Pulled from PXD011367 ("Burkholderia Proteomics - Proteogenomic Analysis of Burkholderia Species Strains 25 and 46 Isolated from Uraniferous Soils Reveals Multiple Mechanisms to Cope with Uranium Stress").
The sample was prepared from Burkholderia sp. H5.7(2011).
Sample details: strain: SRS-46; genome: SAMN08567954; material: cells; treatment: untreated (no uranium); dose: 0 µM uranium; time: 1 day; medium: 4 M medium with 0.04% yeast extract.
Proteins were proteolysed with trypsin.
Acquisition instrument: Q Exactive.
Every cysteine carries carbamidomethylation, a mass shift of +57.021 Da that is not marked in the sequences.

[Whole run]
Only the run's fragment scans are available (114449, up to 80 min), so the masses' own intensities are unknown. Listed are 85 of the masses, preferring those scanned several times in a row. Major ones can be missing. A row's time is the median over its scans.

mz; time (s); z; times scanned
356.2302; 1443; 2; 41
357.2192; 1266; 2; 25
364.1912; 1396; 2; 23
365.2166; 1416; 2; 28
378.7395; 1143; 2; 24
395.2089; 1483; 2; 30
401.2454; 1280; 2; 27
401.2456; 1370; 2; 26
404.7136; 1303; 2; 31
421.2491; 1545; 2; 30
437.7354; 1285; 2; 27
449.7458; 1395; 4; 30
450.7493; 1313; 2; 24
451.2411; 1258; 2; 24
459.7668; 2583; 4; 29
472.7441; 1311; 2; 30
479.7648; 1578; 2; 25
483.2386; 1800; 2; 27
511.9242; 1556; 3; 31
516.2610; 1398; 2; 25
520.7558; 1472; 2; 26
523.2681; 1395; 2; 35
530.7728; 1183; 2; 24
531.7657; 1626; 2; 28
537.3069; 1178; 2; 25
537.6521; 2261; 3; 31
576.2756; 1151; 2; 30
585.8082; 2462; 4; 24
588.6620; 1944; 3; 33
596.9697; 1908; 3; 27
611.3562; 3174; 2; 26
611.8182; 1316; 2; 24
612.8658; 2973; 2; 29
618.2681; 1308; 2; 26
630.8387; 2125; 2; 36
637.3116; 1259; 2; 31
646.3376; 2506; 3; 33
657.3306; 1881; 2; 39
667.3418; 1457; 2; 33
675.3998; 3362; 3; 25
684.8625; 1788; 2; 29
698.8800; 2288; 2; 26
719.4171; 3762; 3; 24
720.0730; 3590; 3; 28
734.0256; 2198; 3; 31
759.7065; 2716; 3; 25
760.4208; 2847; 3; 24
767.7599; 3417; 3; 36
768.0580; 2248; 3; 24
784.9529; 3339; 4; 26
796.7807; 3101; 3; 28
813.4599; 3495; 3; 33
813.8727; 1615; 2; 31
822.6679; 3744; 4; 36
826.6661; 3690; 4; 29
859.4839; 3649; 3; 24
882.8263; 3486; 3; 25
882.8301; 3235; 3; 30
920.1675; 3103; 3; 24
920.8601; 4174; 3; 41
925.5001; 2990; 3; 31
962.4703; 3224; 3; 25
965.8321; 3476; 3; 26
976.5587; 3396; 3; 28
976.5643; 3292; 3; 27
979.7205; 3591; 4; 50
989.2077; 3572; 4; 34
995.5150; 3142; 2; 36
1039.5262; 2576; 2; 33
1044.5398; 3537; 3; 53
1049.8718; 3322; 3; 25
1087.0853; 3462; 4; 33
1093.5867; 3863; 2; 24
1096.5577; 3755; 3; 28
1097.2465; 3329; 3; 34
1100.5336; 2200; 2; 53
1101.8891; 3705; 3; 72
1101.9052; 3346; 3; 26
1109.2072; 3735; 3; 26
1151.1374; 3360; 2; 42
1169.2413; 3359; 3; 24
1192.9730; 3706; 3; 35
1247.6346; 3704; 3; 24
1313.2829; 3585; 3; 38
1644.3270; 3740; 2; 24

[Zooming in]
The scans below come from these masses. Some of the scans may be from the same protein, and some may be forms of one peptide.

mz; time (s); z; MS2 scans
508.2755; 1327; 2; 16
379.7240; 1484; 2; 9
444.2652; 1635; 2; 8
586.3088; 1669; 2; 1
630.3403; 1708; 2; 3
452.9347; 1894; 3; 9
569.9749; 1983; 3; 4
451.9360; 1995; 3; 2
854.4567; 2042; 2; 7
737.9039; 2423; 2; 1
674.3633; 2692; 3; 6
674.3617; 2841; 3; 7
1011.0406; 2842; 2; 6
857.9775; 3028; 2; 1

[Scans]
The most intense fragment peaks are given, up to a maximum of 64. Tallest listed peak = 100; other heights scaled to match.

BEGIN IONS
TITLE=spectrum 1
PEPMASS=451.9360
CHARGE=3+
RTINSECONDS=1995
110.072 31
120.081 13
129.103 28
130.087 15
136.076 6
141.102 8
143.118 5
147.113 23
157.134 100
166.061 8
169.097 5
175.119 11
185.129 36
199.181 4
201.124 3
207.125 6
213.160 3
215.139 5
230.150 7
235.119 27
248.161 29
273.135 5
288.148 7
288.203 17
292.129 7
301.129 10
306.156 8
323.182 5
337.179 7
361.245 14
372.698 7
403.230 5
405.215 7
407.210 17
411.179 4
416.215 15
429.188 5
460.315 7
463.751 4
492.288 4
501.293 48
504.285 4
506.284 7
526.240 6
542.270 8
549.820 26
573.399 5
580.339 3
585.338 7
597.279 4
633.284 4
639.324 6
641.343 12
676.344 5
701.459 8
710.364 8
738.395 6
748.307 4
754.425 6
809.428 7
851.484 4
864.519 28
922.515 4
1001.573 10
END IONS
Candidate peptides:
#1 ALAPHYQIVLTK | 99%
Protein: Phenylacetate-coenzyme A ligase (VL15_27115, A0A0J5WPS8, Burkholderia cepacia)
Explained peaks: {"110.07": "Imm-H", "129.10": "y_1-H2O", "130.09": "y_1-NH3", "136.08": "Imm-Y", "141.10": "internal AP-CO", "147.11": "y_1", "157.13": "a_2", "169.10": "internal AP", "185.13": "b_2", "207.13": "internal PH-CO", "213.16": "internal IV", "215.14": "internal LT", "230.15": "y_2-H2O", "235.12": "internal PH", "248.16": "y_2", "273.14": "internal HY-CO", "292.13": "internal YQ", "301.13": "internal HY", "306.16": "internal APH", "361.25": "y_3", "405.22": "internal YQI", "429.19": "internal HYQ", "460.32": "y_4", "492.29": "y_8-H2O^2", "501.29": "y_8^2", "504.29": "internal YQIV", "526.24": "internal PHYQ", "542.27": "internal HYQI", "549.82": "y_9^2", "573.40": "y_5", "585.34": "y_10^2", "639.32": "internal PHYQI", "701.46": "y_6", "738.40": "internal PHYQIV", "864.52": "y_7", "1001.57": "y_8"}

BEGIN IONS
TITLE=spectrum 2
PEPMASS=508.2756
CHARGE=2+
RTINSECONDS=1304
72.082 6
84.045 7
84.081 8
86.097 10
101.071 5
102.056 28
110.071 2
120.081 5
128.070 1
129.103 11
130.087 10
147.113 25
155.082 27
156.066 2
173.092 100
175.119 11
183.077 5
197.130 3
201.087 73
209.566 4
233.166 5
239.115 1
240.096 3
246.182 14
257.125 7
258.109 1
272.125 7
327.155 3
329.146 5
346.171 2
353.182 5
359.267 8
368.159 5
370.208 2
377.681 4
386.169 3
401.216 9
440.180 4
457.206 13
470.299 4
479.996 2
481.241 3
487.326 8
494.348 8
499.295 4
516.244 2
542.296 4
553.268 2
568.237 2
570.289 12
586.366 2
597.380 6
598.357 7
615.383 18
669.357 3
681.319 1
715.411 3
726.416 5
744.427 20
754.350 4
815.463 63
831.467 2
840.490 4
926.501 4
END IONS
Candidate peptides:
#1 AEAEQQIVK | 99%
Protein: ATP synthase subunit b (atpF, A0A119HCR3, Burkholderia ubonensis)
Explained peaks: {"72.08": "Imm-V", "84.05": "Imm-E-H2O", "84.08": "Imm-K-NH3", "86.10": "Imm-L/I", "101.07": "Imm-Q", "102.06": "Imm-E", "129.10": "y_1-H2O", "130.09": "y_1-NH3", "147.11": "y_1", "173.09": "a_2", "183.08": "b_2-H2O", "201.09": "b_2", "240.10": "internal EQ-H2O", "246.18": "y_2", "257.13": "internal QQ", "258.11": "internal EQ", "272.13": "b_3", "329.15": "internal AEQ", "359.27": "y_3", "368.16": "internal EQQ-H2O", "370.21": "internal QQI", "386.17": "internal EQQ", "457.21": "internal AEQQ", "470.30": "y_4-NH3", "487.33": "y_4", "598.36": "y_5-NH3", "615.38": "y_5", "726.42": "y_6-H2O", "744.43": "y_6", "815.46": "y_7", "926.50": "y_8-H2O"}

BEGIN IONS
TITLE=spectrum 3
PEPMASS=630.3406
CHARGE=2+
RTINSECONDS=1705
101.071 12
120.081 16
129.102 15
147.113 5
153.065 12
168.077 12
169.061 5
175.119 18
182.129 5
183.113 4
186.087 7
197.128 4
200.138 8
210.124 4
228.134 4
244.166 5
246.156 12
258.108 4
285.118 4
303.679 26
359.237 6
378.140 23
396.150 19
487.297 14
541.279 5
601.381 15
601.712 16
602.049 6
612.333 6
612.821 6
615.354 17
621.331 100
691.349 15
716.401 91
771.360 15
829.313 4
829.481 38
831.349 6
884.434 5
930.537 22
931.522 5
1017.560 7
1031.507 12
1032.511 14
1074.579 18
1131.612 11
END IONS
Candidate peptides:
#1 QGGSTITQQLAR | 99%
Protein: Penicillin-binding protein (WK53_17680, A0AAW3N472, Burkholderia ubonensis)
Explained peaks: {"101.07": "a_1", "168.08": "b_2-H2O", "169.06": "b_2-NH3", "175.12": "y_1", "186.09": "b_2", "246.16": "y_2", "359.24": "y_3", "487.30": "y_4", "615.35": "y_5", "621.33": "precursor-H2O^2", "716.40": "y_6", "829.48": "y_7", "930.54": "y_8", "1017.56": "y_9", "1074.58": "y_10", "1131.61": "y_11"}

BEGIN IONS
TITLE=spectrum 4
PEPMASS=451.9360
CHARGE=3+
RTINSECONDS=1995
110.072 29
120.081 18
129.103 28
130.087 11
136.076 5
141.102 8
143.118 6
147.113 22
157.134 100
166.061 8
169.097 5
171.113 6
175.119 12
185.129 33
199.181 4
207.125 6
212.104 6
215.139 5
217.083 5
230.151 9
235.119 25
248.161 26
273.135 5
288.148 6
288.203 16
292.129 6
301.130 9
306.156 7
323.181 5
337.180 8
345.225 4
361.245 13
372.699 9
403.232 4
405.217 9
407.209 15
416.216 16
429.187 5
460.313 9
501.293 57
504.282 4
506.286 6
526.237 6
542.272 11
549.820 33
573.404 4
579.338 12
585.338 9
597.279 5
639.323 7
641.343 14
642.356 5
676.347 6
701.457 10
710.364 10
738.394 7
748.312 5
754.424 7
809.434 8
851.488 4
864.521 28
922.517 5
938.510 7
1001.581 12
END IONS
The same precursor as scan 1 and at about the same time. Recurring here: that scan's y_3, y_4, y_6, y_7, y_8, y_8^2, y_9^2 and y_10^2.
Candidate peptides:
#1 ALAPHYQIVLTK | 99%
Protein: Phenylacetate-coenzyme A ligase (VL15_27115, A0A0J5WPS8, Burkholderia cepacia)
Explained peaks: {"110.07": "Imm-H", "129.10": "y_1-H2O", "130.09": "y_1-NH3", "136.08": "Imm-Y", "141.10": "internal AP-CO", "147.11": "y_1", "157.13": "a_2", "169.10": "internal AP", "185.13": "b_2", "207.13": "internal PH-CO", "215.14": "internal LT", "230.15": "y_2-H2O", "235.12": "internal PH", "248.16": "y_2", "273.14": "internal HY-CO", "292.13": "internal YQ", "301.13": "internal HY", "306.16": "internal APH", "361.25": "y_3", "429.19": "internal HYQ", "460.31": "y_4", "501.29": "y_8^2", "504.28": "internal YQIV", "526.24": "internal PHYQ", "542.27": "internal HYQI", "549.82": "y_9^2", "585.34": "y_10^2", "639.32": "internal PHYQI", "701.46": "y_6", "738.39": "internal PHYQIV", "864.52": "y_7", "1001.58": "y_8"}

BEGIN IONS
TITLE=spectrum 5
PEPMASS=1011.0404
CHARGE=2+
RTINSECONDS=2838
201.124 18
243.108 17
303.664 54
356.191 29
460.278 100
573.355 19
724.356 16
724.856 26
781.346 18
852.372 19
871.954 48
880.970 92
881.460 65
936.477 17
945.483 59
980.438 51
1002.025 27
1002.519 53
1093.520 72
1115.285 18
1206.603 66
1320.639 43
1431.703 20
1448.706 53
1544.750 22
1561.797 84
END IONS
Candidate peptides:
#1 EVDQTAHAQLLNQLKAEL | 99%
Protein: ATP synthase subunit b (atpF, A0A119HCR3, Burkholderia ubonensis)
Explained peaks: {"201.12": "a_2", "243.11": "internal NQ", "356.19": "internal LNQ", "460.28": "y_4", "573.36": "y_5", "724.86": "b_13^2", "781.35": "b_7", "852.37": "b_8", "871.95": "b_16-H2O^2", "880.97": "b_16^2", "936.48": "b_17-H2O^2", "945.48": "b_17^2", "980.44": "b_9", "1002.03": "precursor-H2O^2", "1002.52": "precursor-NH3^2", "1093.52": "b_10", "1206.60": "b_11", "1320.64": "b_12", "1431.70": "b_13-NH3", "1448.71": "b_13", "1544.75": "b_14-NH3", "1561.80": "b_14"}

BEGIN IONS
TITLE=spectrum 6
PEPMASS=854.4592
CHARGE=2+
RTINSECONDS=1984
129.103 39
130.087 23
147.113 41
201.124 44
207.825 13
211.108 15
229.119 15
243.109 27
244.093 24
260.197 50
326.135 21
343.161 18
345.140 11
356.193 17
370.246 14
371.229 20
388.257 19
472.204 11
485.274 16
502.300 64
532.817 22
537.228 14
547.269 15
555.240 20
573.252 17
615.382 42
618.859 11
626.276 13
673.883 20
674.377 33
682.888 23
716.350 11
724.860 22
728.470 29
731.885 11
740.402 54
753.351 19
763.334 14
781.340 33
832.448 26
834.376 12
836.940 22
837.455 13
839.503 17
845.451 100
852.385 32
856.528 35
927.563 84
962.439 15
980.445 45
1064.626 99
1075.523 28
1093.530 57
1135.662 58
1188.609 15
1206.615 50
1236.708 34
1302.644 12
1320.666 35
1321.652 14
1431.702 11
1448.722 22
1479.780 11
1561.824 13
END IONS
Relative to scan 5, this peptide measures about 313.16 Da lighter. Recurring here: scan 5's b_8, b_9, b_10, b_11, b_12, b_13 and b_13^2. Moved by the same mass: scan 5's y_4 to 147.11 (y_1 here), y_5 to 260.20 (y_2 here).
Candidate peptides:
#1 EVDQTAHAQLLNQLK | 99%
Protein: ATP synthase subunit b (atpF, A0A119HCR3, Burkholderia ubonensis)
Explained peaks: {"129.10": "y_1-H2O", "130.09": "y_1-NH3", "147.11": "y_1", "201.12": "a_2", "211.11": "b_2-H2O", "229.12": "b_2", "243.11": "internal NQ", "244.09": "internal DQ", "260.20": "y_2", "326.14": "b_3-H2O", "343.16": "internal VDQ", "345.14": "internal DQT", "356.19": "internal LNQ", "370.25": "y_3-H2O", "371.23": "y_3-NH3", "388.26": "y_3", "472.20": "b_4", "485.27": "y_4-NH3", "502.30": "y_4", "532.82": "y_9^2", "547.27": "b_10^2", "555.24": "b_5-H2O", "573.25": "b_5", "615.38": "y_5", "618.86": "y_11^2", "626.28": "b_6-H2O", "673.88": "y_12-H2O^2", "674.38": "y_12-NH3^2", "682.89": "y_12^2", "716.35": "b_13-NH3^2", "724.86": "b_13^2", "728.47": "y_6", "731.89": "y_13-NH3^2", "740.40": "y_13^2", "763.33": "b_7-H2O", "834.38": "b_8-H2O", "839.50": "y_7-NH3", "845.45": "precursor-H2O^2", "852.39": "b_8", "856.53": "y_7", "927.56": "y_8", "962.44": "b_9-H2O", "980.45": "b_9", "1064.63": "y_9", "1075.52": "b_10-H2O", "1093.53": "b_10", "1135.66": "y_10", "1188.61": "b_11-H2O", "1206.62": "b_11", "1236.71": "y_11", "1302.64": "b_12-H2O", "1320.67": "b_12", "1431.70": "b_13-NH3", "1448.72": "b_13"}

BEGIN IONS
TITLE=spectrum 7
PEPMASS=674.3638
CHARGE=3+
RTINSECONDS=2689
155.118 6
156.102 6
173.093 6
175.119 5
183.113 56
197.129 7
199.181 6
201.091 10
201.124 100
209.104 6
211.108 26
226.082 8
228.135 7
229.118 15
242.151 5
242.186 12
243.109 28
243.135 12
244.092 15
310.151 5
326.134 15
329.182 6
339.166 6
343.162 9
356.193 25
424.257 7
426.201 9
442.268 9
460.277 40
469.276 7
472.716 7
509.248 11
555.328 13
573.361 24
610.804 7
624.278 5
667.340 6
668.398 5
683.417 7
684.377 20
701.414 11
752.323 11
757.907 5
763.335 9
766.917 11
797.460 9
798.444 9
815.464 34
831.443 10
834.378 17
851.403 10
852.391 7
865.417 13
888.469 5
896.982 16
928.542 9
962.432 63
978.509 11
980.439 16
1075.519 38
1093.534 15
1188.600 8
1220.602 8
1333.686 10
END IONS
The same neutral mass as scan 5, at another charge, but 2 min earlier. Recurring here: that scan's b_8, b_9, b_10, y_4 and y_5.
Candidate peptides:
#1 EVDQTAHAQLLNQLKAEL | 90%
Protein: ATP synthase subunit b (atpF, A0A119HCR3, Burkholderia ubonensis)
Explained peaks: {"173.09": "internal TA", "201.12": "a_2", "209.10": "internal AH", "211.11": "b_2-H2O", "228.14": "internal LN", "229.12": "b_2", "242.15": "internal QL", "242.19": "internal LK", "243.11": "internal NQ", "243.14": "y_2-H2O", "244.09": "internal DQ", "310.15": "internal TAH", "326.13": "b_3-H2O", "329.18": "internal KAE", "343.16": "internal VDQ", "356.19": "internal LNQ", "442.27": "y_4-H2O", "460.28": "y_4", "469.28": "internal QLLN", "573.36": "y_5", "683.42": "y_6-H2O", "701.41": "y_6", "763.34": "b_7-H2O", "766.92": "y_14-NH3^2", "797.46": "y_7-H2O", "798.44": "y_7-NH3", "815.46": "y_7", "834.38": "b_8-H2O", "852.39": "b_8", "888.47": "y_16-NH3^2", "896.98": "y_16^2", "928.54": "y_8", "962.43": "b_9-H2O", "980.44": "b_9", "1075.52": "b_10-H2O", "1093.53": "b_10", "1188.60": "b_11-H2O"}

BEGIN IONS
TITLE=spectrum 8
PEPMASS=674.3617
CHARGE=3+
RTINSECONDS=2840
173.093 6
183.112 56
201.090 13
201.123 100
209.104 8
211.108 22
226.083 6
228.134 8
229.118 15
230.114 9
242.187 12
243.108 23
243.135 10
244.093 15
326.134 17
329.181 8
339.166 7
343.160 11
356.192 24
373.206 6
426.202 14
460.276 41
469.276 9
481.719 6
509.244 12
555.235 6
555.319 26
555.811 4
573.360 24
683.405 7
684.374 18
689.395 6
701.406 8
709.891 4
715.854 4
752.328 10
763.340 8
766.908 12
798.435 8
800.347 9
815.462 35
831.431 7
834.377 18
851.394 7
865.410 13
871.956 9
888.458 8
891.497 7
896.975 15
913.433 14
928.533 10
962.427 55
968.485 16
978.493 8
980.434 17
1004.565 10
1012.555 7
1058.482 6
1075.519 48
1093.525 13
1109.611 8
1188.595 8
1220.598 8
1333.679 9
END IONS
Same neutral mass as scan 5, in a different charge state and at about the same time. The peaks in common include that scan's b_9, b_10, y_4 and y_5.
Candidate peptides:
#1 EVDQTAHAQLLNQLKAEL | 90%
Protein: ATP synthase subunit b (atpF, A0A119HCR3, Burkholderia ubonensis)
Explained peaks: {"173.09": "internal TA", "201.12": "a_2", "209.10": "internal AH", "211.11": "b_2-H2O", "228.13": "internal LN", "229.12": "b_2", "230.11": "internal QT", "242.19": "internal LK", "243.11": "internal NQ", "243.14": "y_2-H2O", "244.09": "internal DQ", "326.13": "b_3-H2O", "329.18": "internal KAE", "343.16": "internal VDQ", "356.19": "internal LNQ", "460.28": "y_4", "469.28": "internal QLLN", "481.72": "b_9-H2O^2", "555.24": "b_5-H2O", "573.36": "y_5", "683.41": "y_6-H2O", "689.40": "y_12^2", "701.41": "y_6", "715.85": "b_13-H2O^2", "763.34": "b_7-H2O", "798.44": "y_7-NH3", "815.46": "y_7", "834.38": "b_8-H2O", "871.96": "b_16-H2O^2", "888.46": "y_16-NH3^2", "896.98": "y_16^2", "928.53": "y_8", "962.43": "b_9-H2O", "980.43": "b_9", "1075.52": "b_10-H2O", "1093.53": "b_10", "1188.60": "b_11-H2O"}

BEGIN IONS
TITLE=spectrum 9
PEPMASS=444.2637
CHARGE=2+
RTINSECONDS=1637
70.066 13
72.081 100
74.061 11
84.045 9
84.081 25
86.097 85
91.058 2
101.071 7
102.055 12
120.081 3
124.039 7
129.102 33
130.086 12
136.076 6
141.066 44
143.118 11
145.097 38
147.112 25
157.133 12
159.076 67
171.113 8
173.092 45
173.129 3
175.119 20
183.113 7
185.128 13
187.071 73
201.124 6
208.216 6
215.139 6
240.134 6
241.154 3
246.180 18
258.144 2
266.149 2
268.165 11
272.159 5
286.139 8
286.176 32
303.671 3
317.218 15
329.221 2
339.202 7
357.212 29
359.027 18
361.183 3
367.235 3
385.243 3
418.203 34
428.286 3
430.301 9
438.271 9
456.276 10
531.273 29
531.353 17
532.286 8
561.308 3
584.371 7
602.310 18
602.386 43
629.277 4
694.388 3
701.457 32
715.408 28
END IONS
Candidate peptides:
#1 GEVATLAVK | 99%
Protein: ATP synthase subunit b (atpF, A0A119HCR3, Burkholderia ubonensis)
Explained peaks: {"72.08": "Imm-V", "74.06": "Imm-T", "84.05": "Imm-E-H2O", "84.08": "Imm-K-NH3", "86.10": "Imm-L/I", "102.06": "Imm-E", "129.10": "y_1-H2O", "130.09": "y_1-NH3", "143.12": "internal VA-CO", "147.11": "y_1", "157.13": "internal LA-CO", "159.08": "a_2", "171.11": "internal VA", "185.13": "internal LA", "187.07": "b_2", "215.14": "internal TL", "246.18": "y_2", "258.14": "a_3", "272.16": "internal VAT", "286.14": "b_3", "317.22": "y_3", "385.24": "internal VATL", "430.30": "y_4", "531.35": "y_5", "584.37": "y_6-H2O", "602.39": "y_6", "701.46": "y_7"}
Probably co-isolated: TALAIGADR, 2+, precursor 444.25. Ions: b_2 173.09, y_1 175.12, b_3 286.18, b_4 357.21, y_3 361.18, y_4 418.20, y_7 715.41

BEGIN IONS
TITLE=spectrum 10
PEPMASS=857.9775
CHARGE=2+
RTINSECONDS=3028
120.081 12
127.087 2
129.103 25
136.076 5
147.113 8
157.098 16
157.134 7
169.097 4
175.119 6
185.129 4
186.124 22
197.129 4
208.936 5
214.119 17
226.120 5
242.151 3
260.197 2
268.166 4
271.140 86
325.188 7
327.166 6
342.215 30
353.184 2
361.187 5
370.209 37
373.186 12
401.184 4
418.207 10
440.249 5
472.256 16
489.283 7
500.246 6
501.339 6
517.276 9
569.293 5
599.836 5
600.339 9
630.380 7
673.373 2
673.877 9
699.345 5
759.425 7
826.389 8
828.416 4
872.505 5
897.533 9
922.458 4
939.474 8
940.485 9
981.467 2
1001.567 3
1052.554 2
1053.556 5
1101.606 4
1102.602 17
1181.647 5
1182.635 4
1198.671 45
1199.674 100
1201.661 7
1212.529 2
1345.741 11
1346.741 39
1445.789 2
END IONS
Candidate peptides:
#1 GVNVFPTQIEEQLLK | 99%
Protein: Phenylacetate-coenzyme A ligase (VL15_27115, A0A0J5WPS8, Burkholderia cepacia)
Explained peaks: {"120.08": "Imm-F", "129.10": "a_2", "147.11": "y_1", "157.10": "b_2", "186.12": "internal VN-CO", "214.12": "internal VN", "242.15": "internal QI", "260.20": "y_2", "271.14": "b_3", "327.17": "internal PTQ", "342.22": "a_4", "353.18": "b_4-NH3", "361.19": "internal NVF", "370.21": "b_4", "440.25": "internal PTQI", "489.28": "a_5", "500.25": "b_5-NH3", "501.34": "y_4", "517.28": "b_5", "569.29": "internal PTQIE", "599.84": "y_10^2", "630.38": "y_5", "673.37": "y_11^2", "759.43": "y_6", "872.51": "y_7", "1101.61": "y_9", "1181.65": "y_10-NH3", "1198.67": "y_10", "1345.74": "y_11"}

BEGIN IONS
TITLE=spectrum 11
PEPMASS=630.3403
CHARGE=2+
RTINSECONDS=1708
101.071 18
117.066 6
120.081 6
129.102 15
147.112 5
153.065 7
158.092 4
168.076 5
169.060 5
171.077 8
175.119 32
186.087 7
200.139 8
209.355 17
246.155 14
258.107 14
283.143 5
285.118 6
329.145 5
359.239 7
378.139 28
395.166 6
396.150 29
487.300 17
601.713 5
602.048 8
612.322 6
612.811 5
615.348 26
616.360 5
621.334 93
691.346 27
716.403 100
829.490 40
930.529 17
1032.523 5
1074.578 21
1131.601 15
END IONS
Same precursor as scan 3 and at about the same time. The peaks in common include that scan's y_3, y_4, y_5, y_6, y_7, y_8, y_10 and y_11.
Candidate peptides:
#1 QGGSTITQQLAR | 99%
Protein: Penicillin-binding protein (WK53_17680, A0AAW3N472, Burkholderia ubonensis)
Explained peaks: {"101.07": "a_1", "158.09": "a_2", "168.08": "b_2-H2O", "169.06": "b_2-NH3", "175.12": "y_1", "186.09": "b_2", "246.16": "y_2", "359.24": "y_3", "487.30": "y_4", "615.35": "y_5", "621.33": "precursor-H2O^2", "716.40": "y_6", "829.49": "y_7", "930.53": "y_8", "1074.58": "y_10", "1131.60": "y_11"}

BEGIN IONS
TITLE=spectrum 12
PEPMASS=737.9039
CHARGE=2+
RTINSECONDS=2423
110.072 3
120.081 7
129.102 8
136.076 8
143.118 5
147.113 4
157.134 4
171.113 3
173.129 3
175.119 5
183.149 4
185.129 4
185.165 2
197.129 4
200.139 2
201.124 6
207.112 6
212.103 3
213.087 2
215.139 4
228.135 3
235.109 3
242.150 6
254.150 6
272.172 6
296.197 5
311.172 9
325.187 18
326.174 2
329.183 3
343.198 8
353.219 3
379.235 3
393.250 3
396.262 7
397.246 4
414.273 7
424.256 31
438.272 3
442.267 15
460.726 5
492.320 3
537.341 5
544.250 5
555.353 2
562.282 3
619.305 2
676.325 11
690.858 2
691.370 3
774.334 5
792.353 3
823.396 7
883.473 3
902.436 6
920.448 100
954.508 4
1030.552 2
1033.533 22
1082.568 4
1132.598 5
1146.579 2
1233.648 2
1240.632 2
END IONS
Candidate peptides:
#1 AGLTVIPFGGGQTEK | 99%
Protein: Phenylacetate-coenzyme A ligase (VL15_27115, A0A0J5WPS8, Burkholderia cepacia)
Explained peaks: {"120.08": "Imm-F", "129.10": "y_1-H2O", "143.12": "internal GL-CO", "147.11": "y_1", "171.11": "internal GL", "173.13": "internal TV-CO", "197.13": "internal LT-H2O", "201.12": "internal TV", "215.14": "internal LT", "242.15": "b_3", "325.19": "b_4-H2O", "343.20": "b_4", "414.27": "a_5", "424.26": "b_5-H2O", "442.27": "b_5", "460.73": "y_9^2", "537.34": "b_6-H2O", "544.25": "internal PFGGGQ", "555.35": "b_6", "562.28": "y_5", "619.31": "y_6", "676.33": "y_7", "823.40": "y_8", "902.44": "y_9-H2O", "920.45": "y_9", "1033.53": "y_10", "1132.60": "y_11", "1233.65": "y_12"}

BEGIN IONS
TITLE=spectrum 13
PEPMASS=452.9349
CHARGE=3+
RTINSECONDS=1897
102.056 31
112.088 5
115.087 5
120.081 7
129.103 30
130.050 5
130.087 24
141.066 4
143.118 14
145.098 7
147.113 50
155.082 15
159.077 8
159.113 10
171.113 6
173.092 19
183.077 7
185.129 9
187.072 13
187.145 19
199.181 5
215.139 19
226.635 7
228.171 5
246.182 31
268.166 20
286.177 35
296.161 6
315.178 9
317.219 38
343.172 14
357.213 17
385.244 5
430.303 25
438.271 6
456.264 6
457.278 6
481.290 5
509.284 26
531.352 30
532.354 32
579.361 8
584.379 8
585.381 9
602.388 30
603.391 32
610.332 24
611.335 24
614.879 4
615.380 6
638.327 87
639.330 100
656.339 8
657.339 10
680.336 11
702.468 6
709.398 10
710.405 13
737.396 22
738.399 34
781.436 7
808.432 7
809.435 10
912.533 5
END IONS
Relative to scan 9, the neutral mass is about 469.27 Da heavier. The peaks in common include scan 9's y_1, y_2, y_3, y_4, y_5 and y_6. Shifted by that mass: scan 9's b_2 to 656.34 (b_6 here).
Candidate peptides:
#1 EALRGEVATLAVK | 99%
Protein: ATP synthase subunit b (atpF, A0A119HCR3, Burkholderia ubonensis)
Explained peaks: {"102.06": "a_1", "112.09": "Imm-R-NH3", "129.10": "y_1-H2O", "130.09": "y_1-NH3", "143.12": "internal VA-CO", "147.11": "y_1", "159.08": "internal GE-CO", "159.11": "y_3^2", "171.11": "internal VA", "173.09": "a_2", "183.08": "b_2-H2O", "185.13": "internal AL", "187.07": "internal GE", "187.15": "internal TL-CO", "215.14": "internal TL", "226.64": "b_4-H2O^2", "228.17": "y_2-H2O", "246.18": "y_2", "286.18": "a_3", "296.16": "b_3-H2O", "317.22": "y_3", "343.17": "internal RGE", "357.21": "internal ATLA", "385.24": "internal VATL", "430.30": "y_4", "509.28": "b_5-H2O", "531.35": "y_5", "584.38": "y_6-H2O", "602.39": "y_6", "638.33": "b_6-H2O", "656.34": "b_6", "737.40": "b_7-H2O", "808.43": "b_8-H2O"}

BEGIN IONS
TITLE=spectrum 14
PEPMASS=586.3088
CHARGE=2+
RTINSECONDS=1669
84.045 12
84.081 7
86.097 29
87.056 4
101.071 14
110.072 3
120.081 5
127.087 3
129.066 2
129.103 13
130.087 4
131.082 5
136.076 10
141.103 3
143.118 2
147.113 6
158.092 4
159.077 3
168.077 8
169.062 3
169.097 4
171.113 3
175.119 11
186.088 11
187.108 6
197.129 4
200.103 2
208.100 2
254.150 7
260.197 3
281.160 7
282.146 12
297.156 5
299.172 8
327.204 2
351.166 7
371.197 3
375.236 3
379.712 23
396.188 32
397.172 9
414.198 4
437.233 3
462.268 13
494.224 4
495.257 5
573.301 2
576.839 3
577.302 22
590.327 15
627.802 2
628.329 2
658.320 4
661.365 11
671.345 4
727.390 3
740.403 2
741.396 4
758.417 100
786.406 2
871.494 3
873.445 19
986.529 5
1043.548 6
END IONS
Candidate peptides:
#1 QGIDPAQSSLR | 99%
Protein: a variant or close relative of Phenylacetate-coenzyme A ligase (VL15_27115, A0A0J5WPS8, Burkholderia cepacia)
Explained peaks: {"84.05": "Imm-Q-NH3", "86.10": "Imm-L/I", "101.07": "a_1", "141.10": "internal PA-CO", "143.12": "internal GI-CO", "158.09": "a_2", "168.08": "b_2-H2O", "169.06": "b_2-NH3", "169.10": "internal PA", "171.11": "internal GI", "175.12": "y_1", "186.09": "b_2", "200.10": "internal AQ", "281.16": "b_3-H2O", "282.15": "b_3-NH3", "297.16": "internal PAQ", "299.17": "b_3", "371.20": "y_7-NH3^2", "375.24": "y_3", "379.71": "y_7^2", "396.19": "b_4-H2O", "397.17": "b_4-NH3", "414.20": "b_4", "462.27": "y_4", "494.22": "b_5-NH3", "573.30": "y_5-NH3", "577.30": "precursor-H2O^2", "590.33": "y_5", "661.37": "y_6", "740.40": "y_7-H2O", "741.40": "y_7-NH3", "758.42": "y_7", "873.45": "y_8", "986.53": "y_9", "1043.55": "y_10"}

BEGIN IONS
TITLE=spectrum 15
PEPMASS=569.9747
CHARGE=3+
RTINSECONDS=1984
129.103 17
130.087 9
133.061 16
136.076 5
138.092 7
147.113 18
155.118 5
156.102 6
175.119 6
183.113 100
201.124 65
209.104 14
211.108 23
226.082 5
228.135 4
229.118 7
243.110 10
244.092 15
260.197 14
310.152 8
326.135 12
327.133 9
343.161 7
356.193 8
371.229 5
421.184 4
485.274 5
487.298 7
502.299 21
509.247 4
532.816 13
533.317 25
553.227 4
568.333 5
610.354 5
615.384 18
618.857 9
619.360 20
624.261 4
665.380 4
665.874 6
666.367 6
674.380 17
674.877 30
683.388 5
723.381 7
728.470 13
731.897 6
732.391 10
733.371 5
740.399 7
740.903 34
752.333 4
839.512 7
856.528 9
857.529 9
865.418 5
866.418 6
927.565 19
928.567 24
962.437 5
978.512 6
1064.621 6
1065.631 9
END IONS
Same neutral mass as scan 6, at another charge and at about the same time. The peaks in common include that scan's y_5, y_6, y_7, y_8, y_9, y_9^2, y_11^2 and y_13^2.
Candidate peptides:
#1 EVDQTAHAQLLNQLK | 99%
Protein: ATP synthase subunit b (atpF, A0A119HCR3, Burkholderia ubonensis)
Explained peaks: {"129.10": "y_1-H2O", "130.09": "y_1-NH3", "147.11": "y_1", "201.12": "a_2", "209.10": "internal AH", "211.11": "b_2-H2O", "228.14": "internal LN", "229.12": "b_2", "243.11": "internal NQ", "244.09": "internal DQ", "260.20": "y_2", "310.15": "internal TAH", "326.14": "b_3-H2O", "343.16": "internal VDQ", "356.19": "internal LNQ", "371.23": "y_3-NH3", "485.27": "y_4-NH3", "502.30": "y_4", "532.82": "y_9^2", "568.33": "y_10^2", "615.38": "y_5", "618.86": "y_11^2", "674.38": "y_12-NH3^2", "728.47": "y_6", "740.40": "y_13^2", "856.53": "y_7", "857.53": "y_7+i", "927.57": "y_8", "962.44": "b_9-H2O", "1064.62": "y_9"}

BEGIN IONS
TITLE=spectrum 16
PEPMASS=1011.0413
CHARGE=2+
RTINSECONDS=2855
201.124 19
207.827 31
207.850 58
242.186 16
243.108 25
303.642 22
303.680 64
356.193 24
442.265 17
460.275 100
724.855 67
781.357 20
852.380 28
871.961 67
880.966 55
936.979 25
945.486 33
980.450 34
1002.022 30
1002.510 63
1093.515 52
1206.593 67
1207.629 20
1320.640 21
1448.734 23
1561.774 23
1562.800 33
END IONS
Same neutral mass as scan 7, in a different charge state, but 3 min later. Recurring here: scan 7's b_8, b_9, b_10 and y_4.
Candidate peptides:
#1 EVDQTAHAQLLNQLKAEL | 99%
Protein: ATP synthase subunit b (atpF, A0A119HCR3, Burkholderia ubonensis)
Explained peaks: {"201.12": "a_2", "242.19": "internal LK", "243.11": "internal NQ", "356.19": "internal LNQ", "442.27": "y_4-H2O", "460.28": "y_4", "724.86": "b_13^2", "781.36": "b_7", "852.38": "b_8", "871.96": "b_16-H2O^2", "880.97": "b_16^2", "936.98": "b_17-NH3^2", "945.49": "b_17^2", "980.45": "b_9", "1002.02": "precursor-H2O^2", "1002.51": "precursor-NH3^2", "1093.52": "b_10", "1206.59": "b_11", "1320.64": "b_12", "1448.73": "b_13", "1561.77": "b_14"}

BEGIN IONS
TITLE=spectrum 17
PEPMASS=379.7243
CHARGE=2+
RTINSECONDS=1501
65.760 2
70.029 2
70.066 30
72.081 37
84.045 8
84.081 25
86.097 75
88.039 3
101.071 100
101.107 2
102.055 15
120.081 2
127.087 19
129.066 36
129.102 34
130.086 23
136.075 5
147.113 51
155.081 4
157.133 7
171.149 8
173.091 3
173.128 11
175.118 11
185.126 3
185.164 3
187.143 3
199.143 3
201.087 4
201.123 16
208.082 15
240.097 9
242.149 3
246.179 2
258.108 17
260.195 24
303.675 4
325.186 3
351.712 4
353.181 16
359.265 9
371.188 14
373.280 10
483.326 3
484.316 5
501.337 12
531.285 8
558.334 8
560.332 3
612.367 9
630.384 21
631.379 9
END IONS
Candidate peptides:
#1 GAEQILK | 98%
Protein: ATP synthase subunit b (atpF, A0A119HCR3, Burkholderia ubonensis)
Explained peaks: {"84.05": "Imm-E-H2O", "84.08": "Imm-K-NH3", "86.10": "Imm-L/I", "101.07": "a_2", "101.11": "Imm-K", "102.06": "Imm-E", "129.07": "b_2", "129.10": "y_1-H2O", "130.09": "y_1-NH3", "147.11": "y_1", "173.09": "internal AE-CO", "201.09": "internal AE", "240.10": "b_3-H2O", "242.15": "internal QI", "258.11": "b_3", "260.20": "y_2", "373.28": "y_3", "483.33": "y_4-H2O", "484.32": "y_4-NH3", "501.34": "y_4", "612.37": "y_5-H2O", "630.38": "y_5"}

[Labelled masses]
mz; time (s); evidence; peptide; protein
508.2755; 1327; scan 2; AEAEQQIVK; atpF
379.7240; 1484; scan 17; GAEQILK; atpF
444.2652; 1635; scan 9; GEVATLAVK; atpF
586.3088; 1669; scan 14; QGIDPAQSSLR; a variant or close relative of Phenylacetate-coenzyme A ligase (A0A0J5WPS8)
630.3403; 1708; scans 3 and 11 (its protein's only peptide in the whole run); QGGSTITQQLAR; Penicillin-binding protein (A0AAW3N472) (rests on one peptide)
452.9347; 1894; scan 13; EALRGEVATLAVK; atpF
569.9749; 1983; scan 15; EVDQTAHAQLLNQLK; atpF
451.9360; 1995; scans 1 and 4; ALAPHYQIVLTK; Phenylacetate-coenzyme A ligase (A0A0J5WPS8)
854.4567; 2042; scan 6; EVDQTAHAQLLNQLK; atpF
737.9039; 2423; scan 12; AGLTVIPFGGGQTEK; Phenylacetate-coenzyme A ligase (A0A0J5WPS8)
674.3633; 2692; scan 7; EVDQTAHAQLLNQLKAEL; atpF
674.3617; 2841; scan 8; EVDQTAHAQLLNQLKAEL; atpF
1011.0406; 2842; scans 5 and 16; EVDQTAHAQLLNQLKAEL; atpF
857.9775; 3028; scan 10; GVNVFPTQIEEQLLK; Phenylacetate-coenzyme A ligase (A0A0J5WPS8)

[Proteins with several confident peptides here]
- Scans 1, 4, 10, 12 and 14: 4 peptides of Phenylacetate-coenzyme A ligase (VL15_27115, A0A0J5WPS8, Burkholderia cepacia) or of its close relatives.
- Scans 2, 5, 6, 7, 8, 9, 13, 15, 16 and 17: 6 peptides of ATP synthase subunit b (atpF, A0A119HCR3, Burkholderia ubonensis). These scans cover residues 107-115, 118-137 and 139-156 of its 156 residues.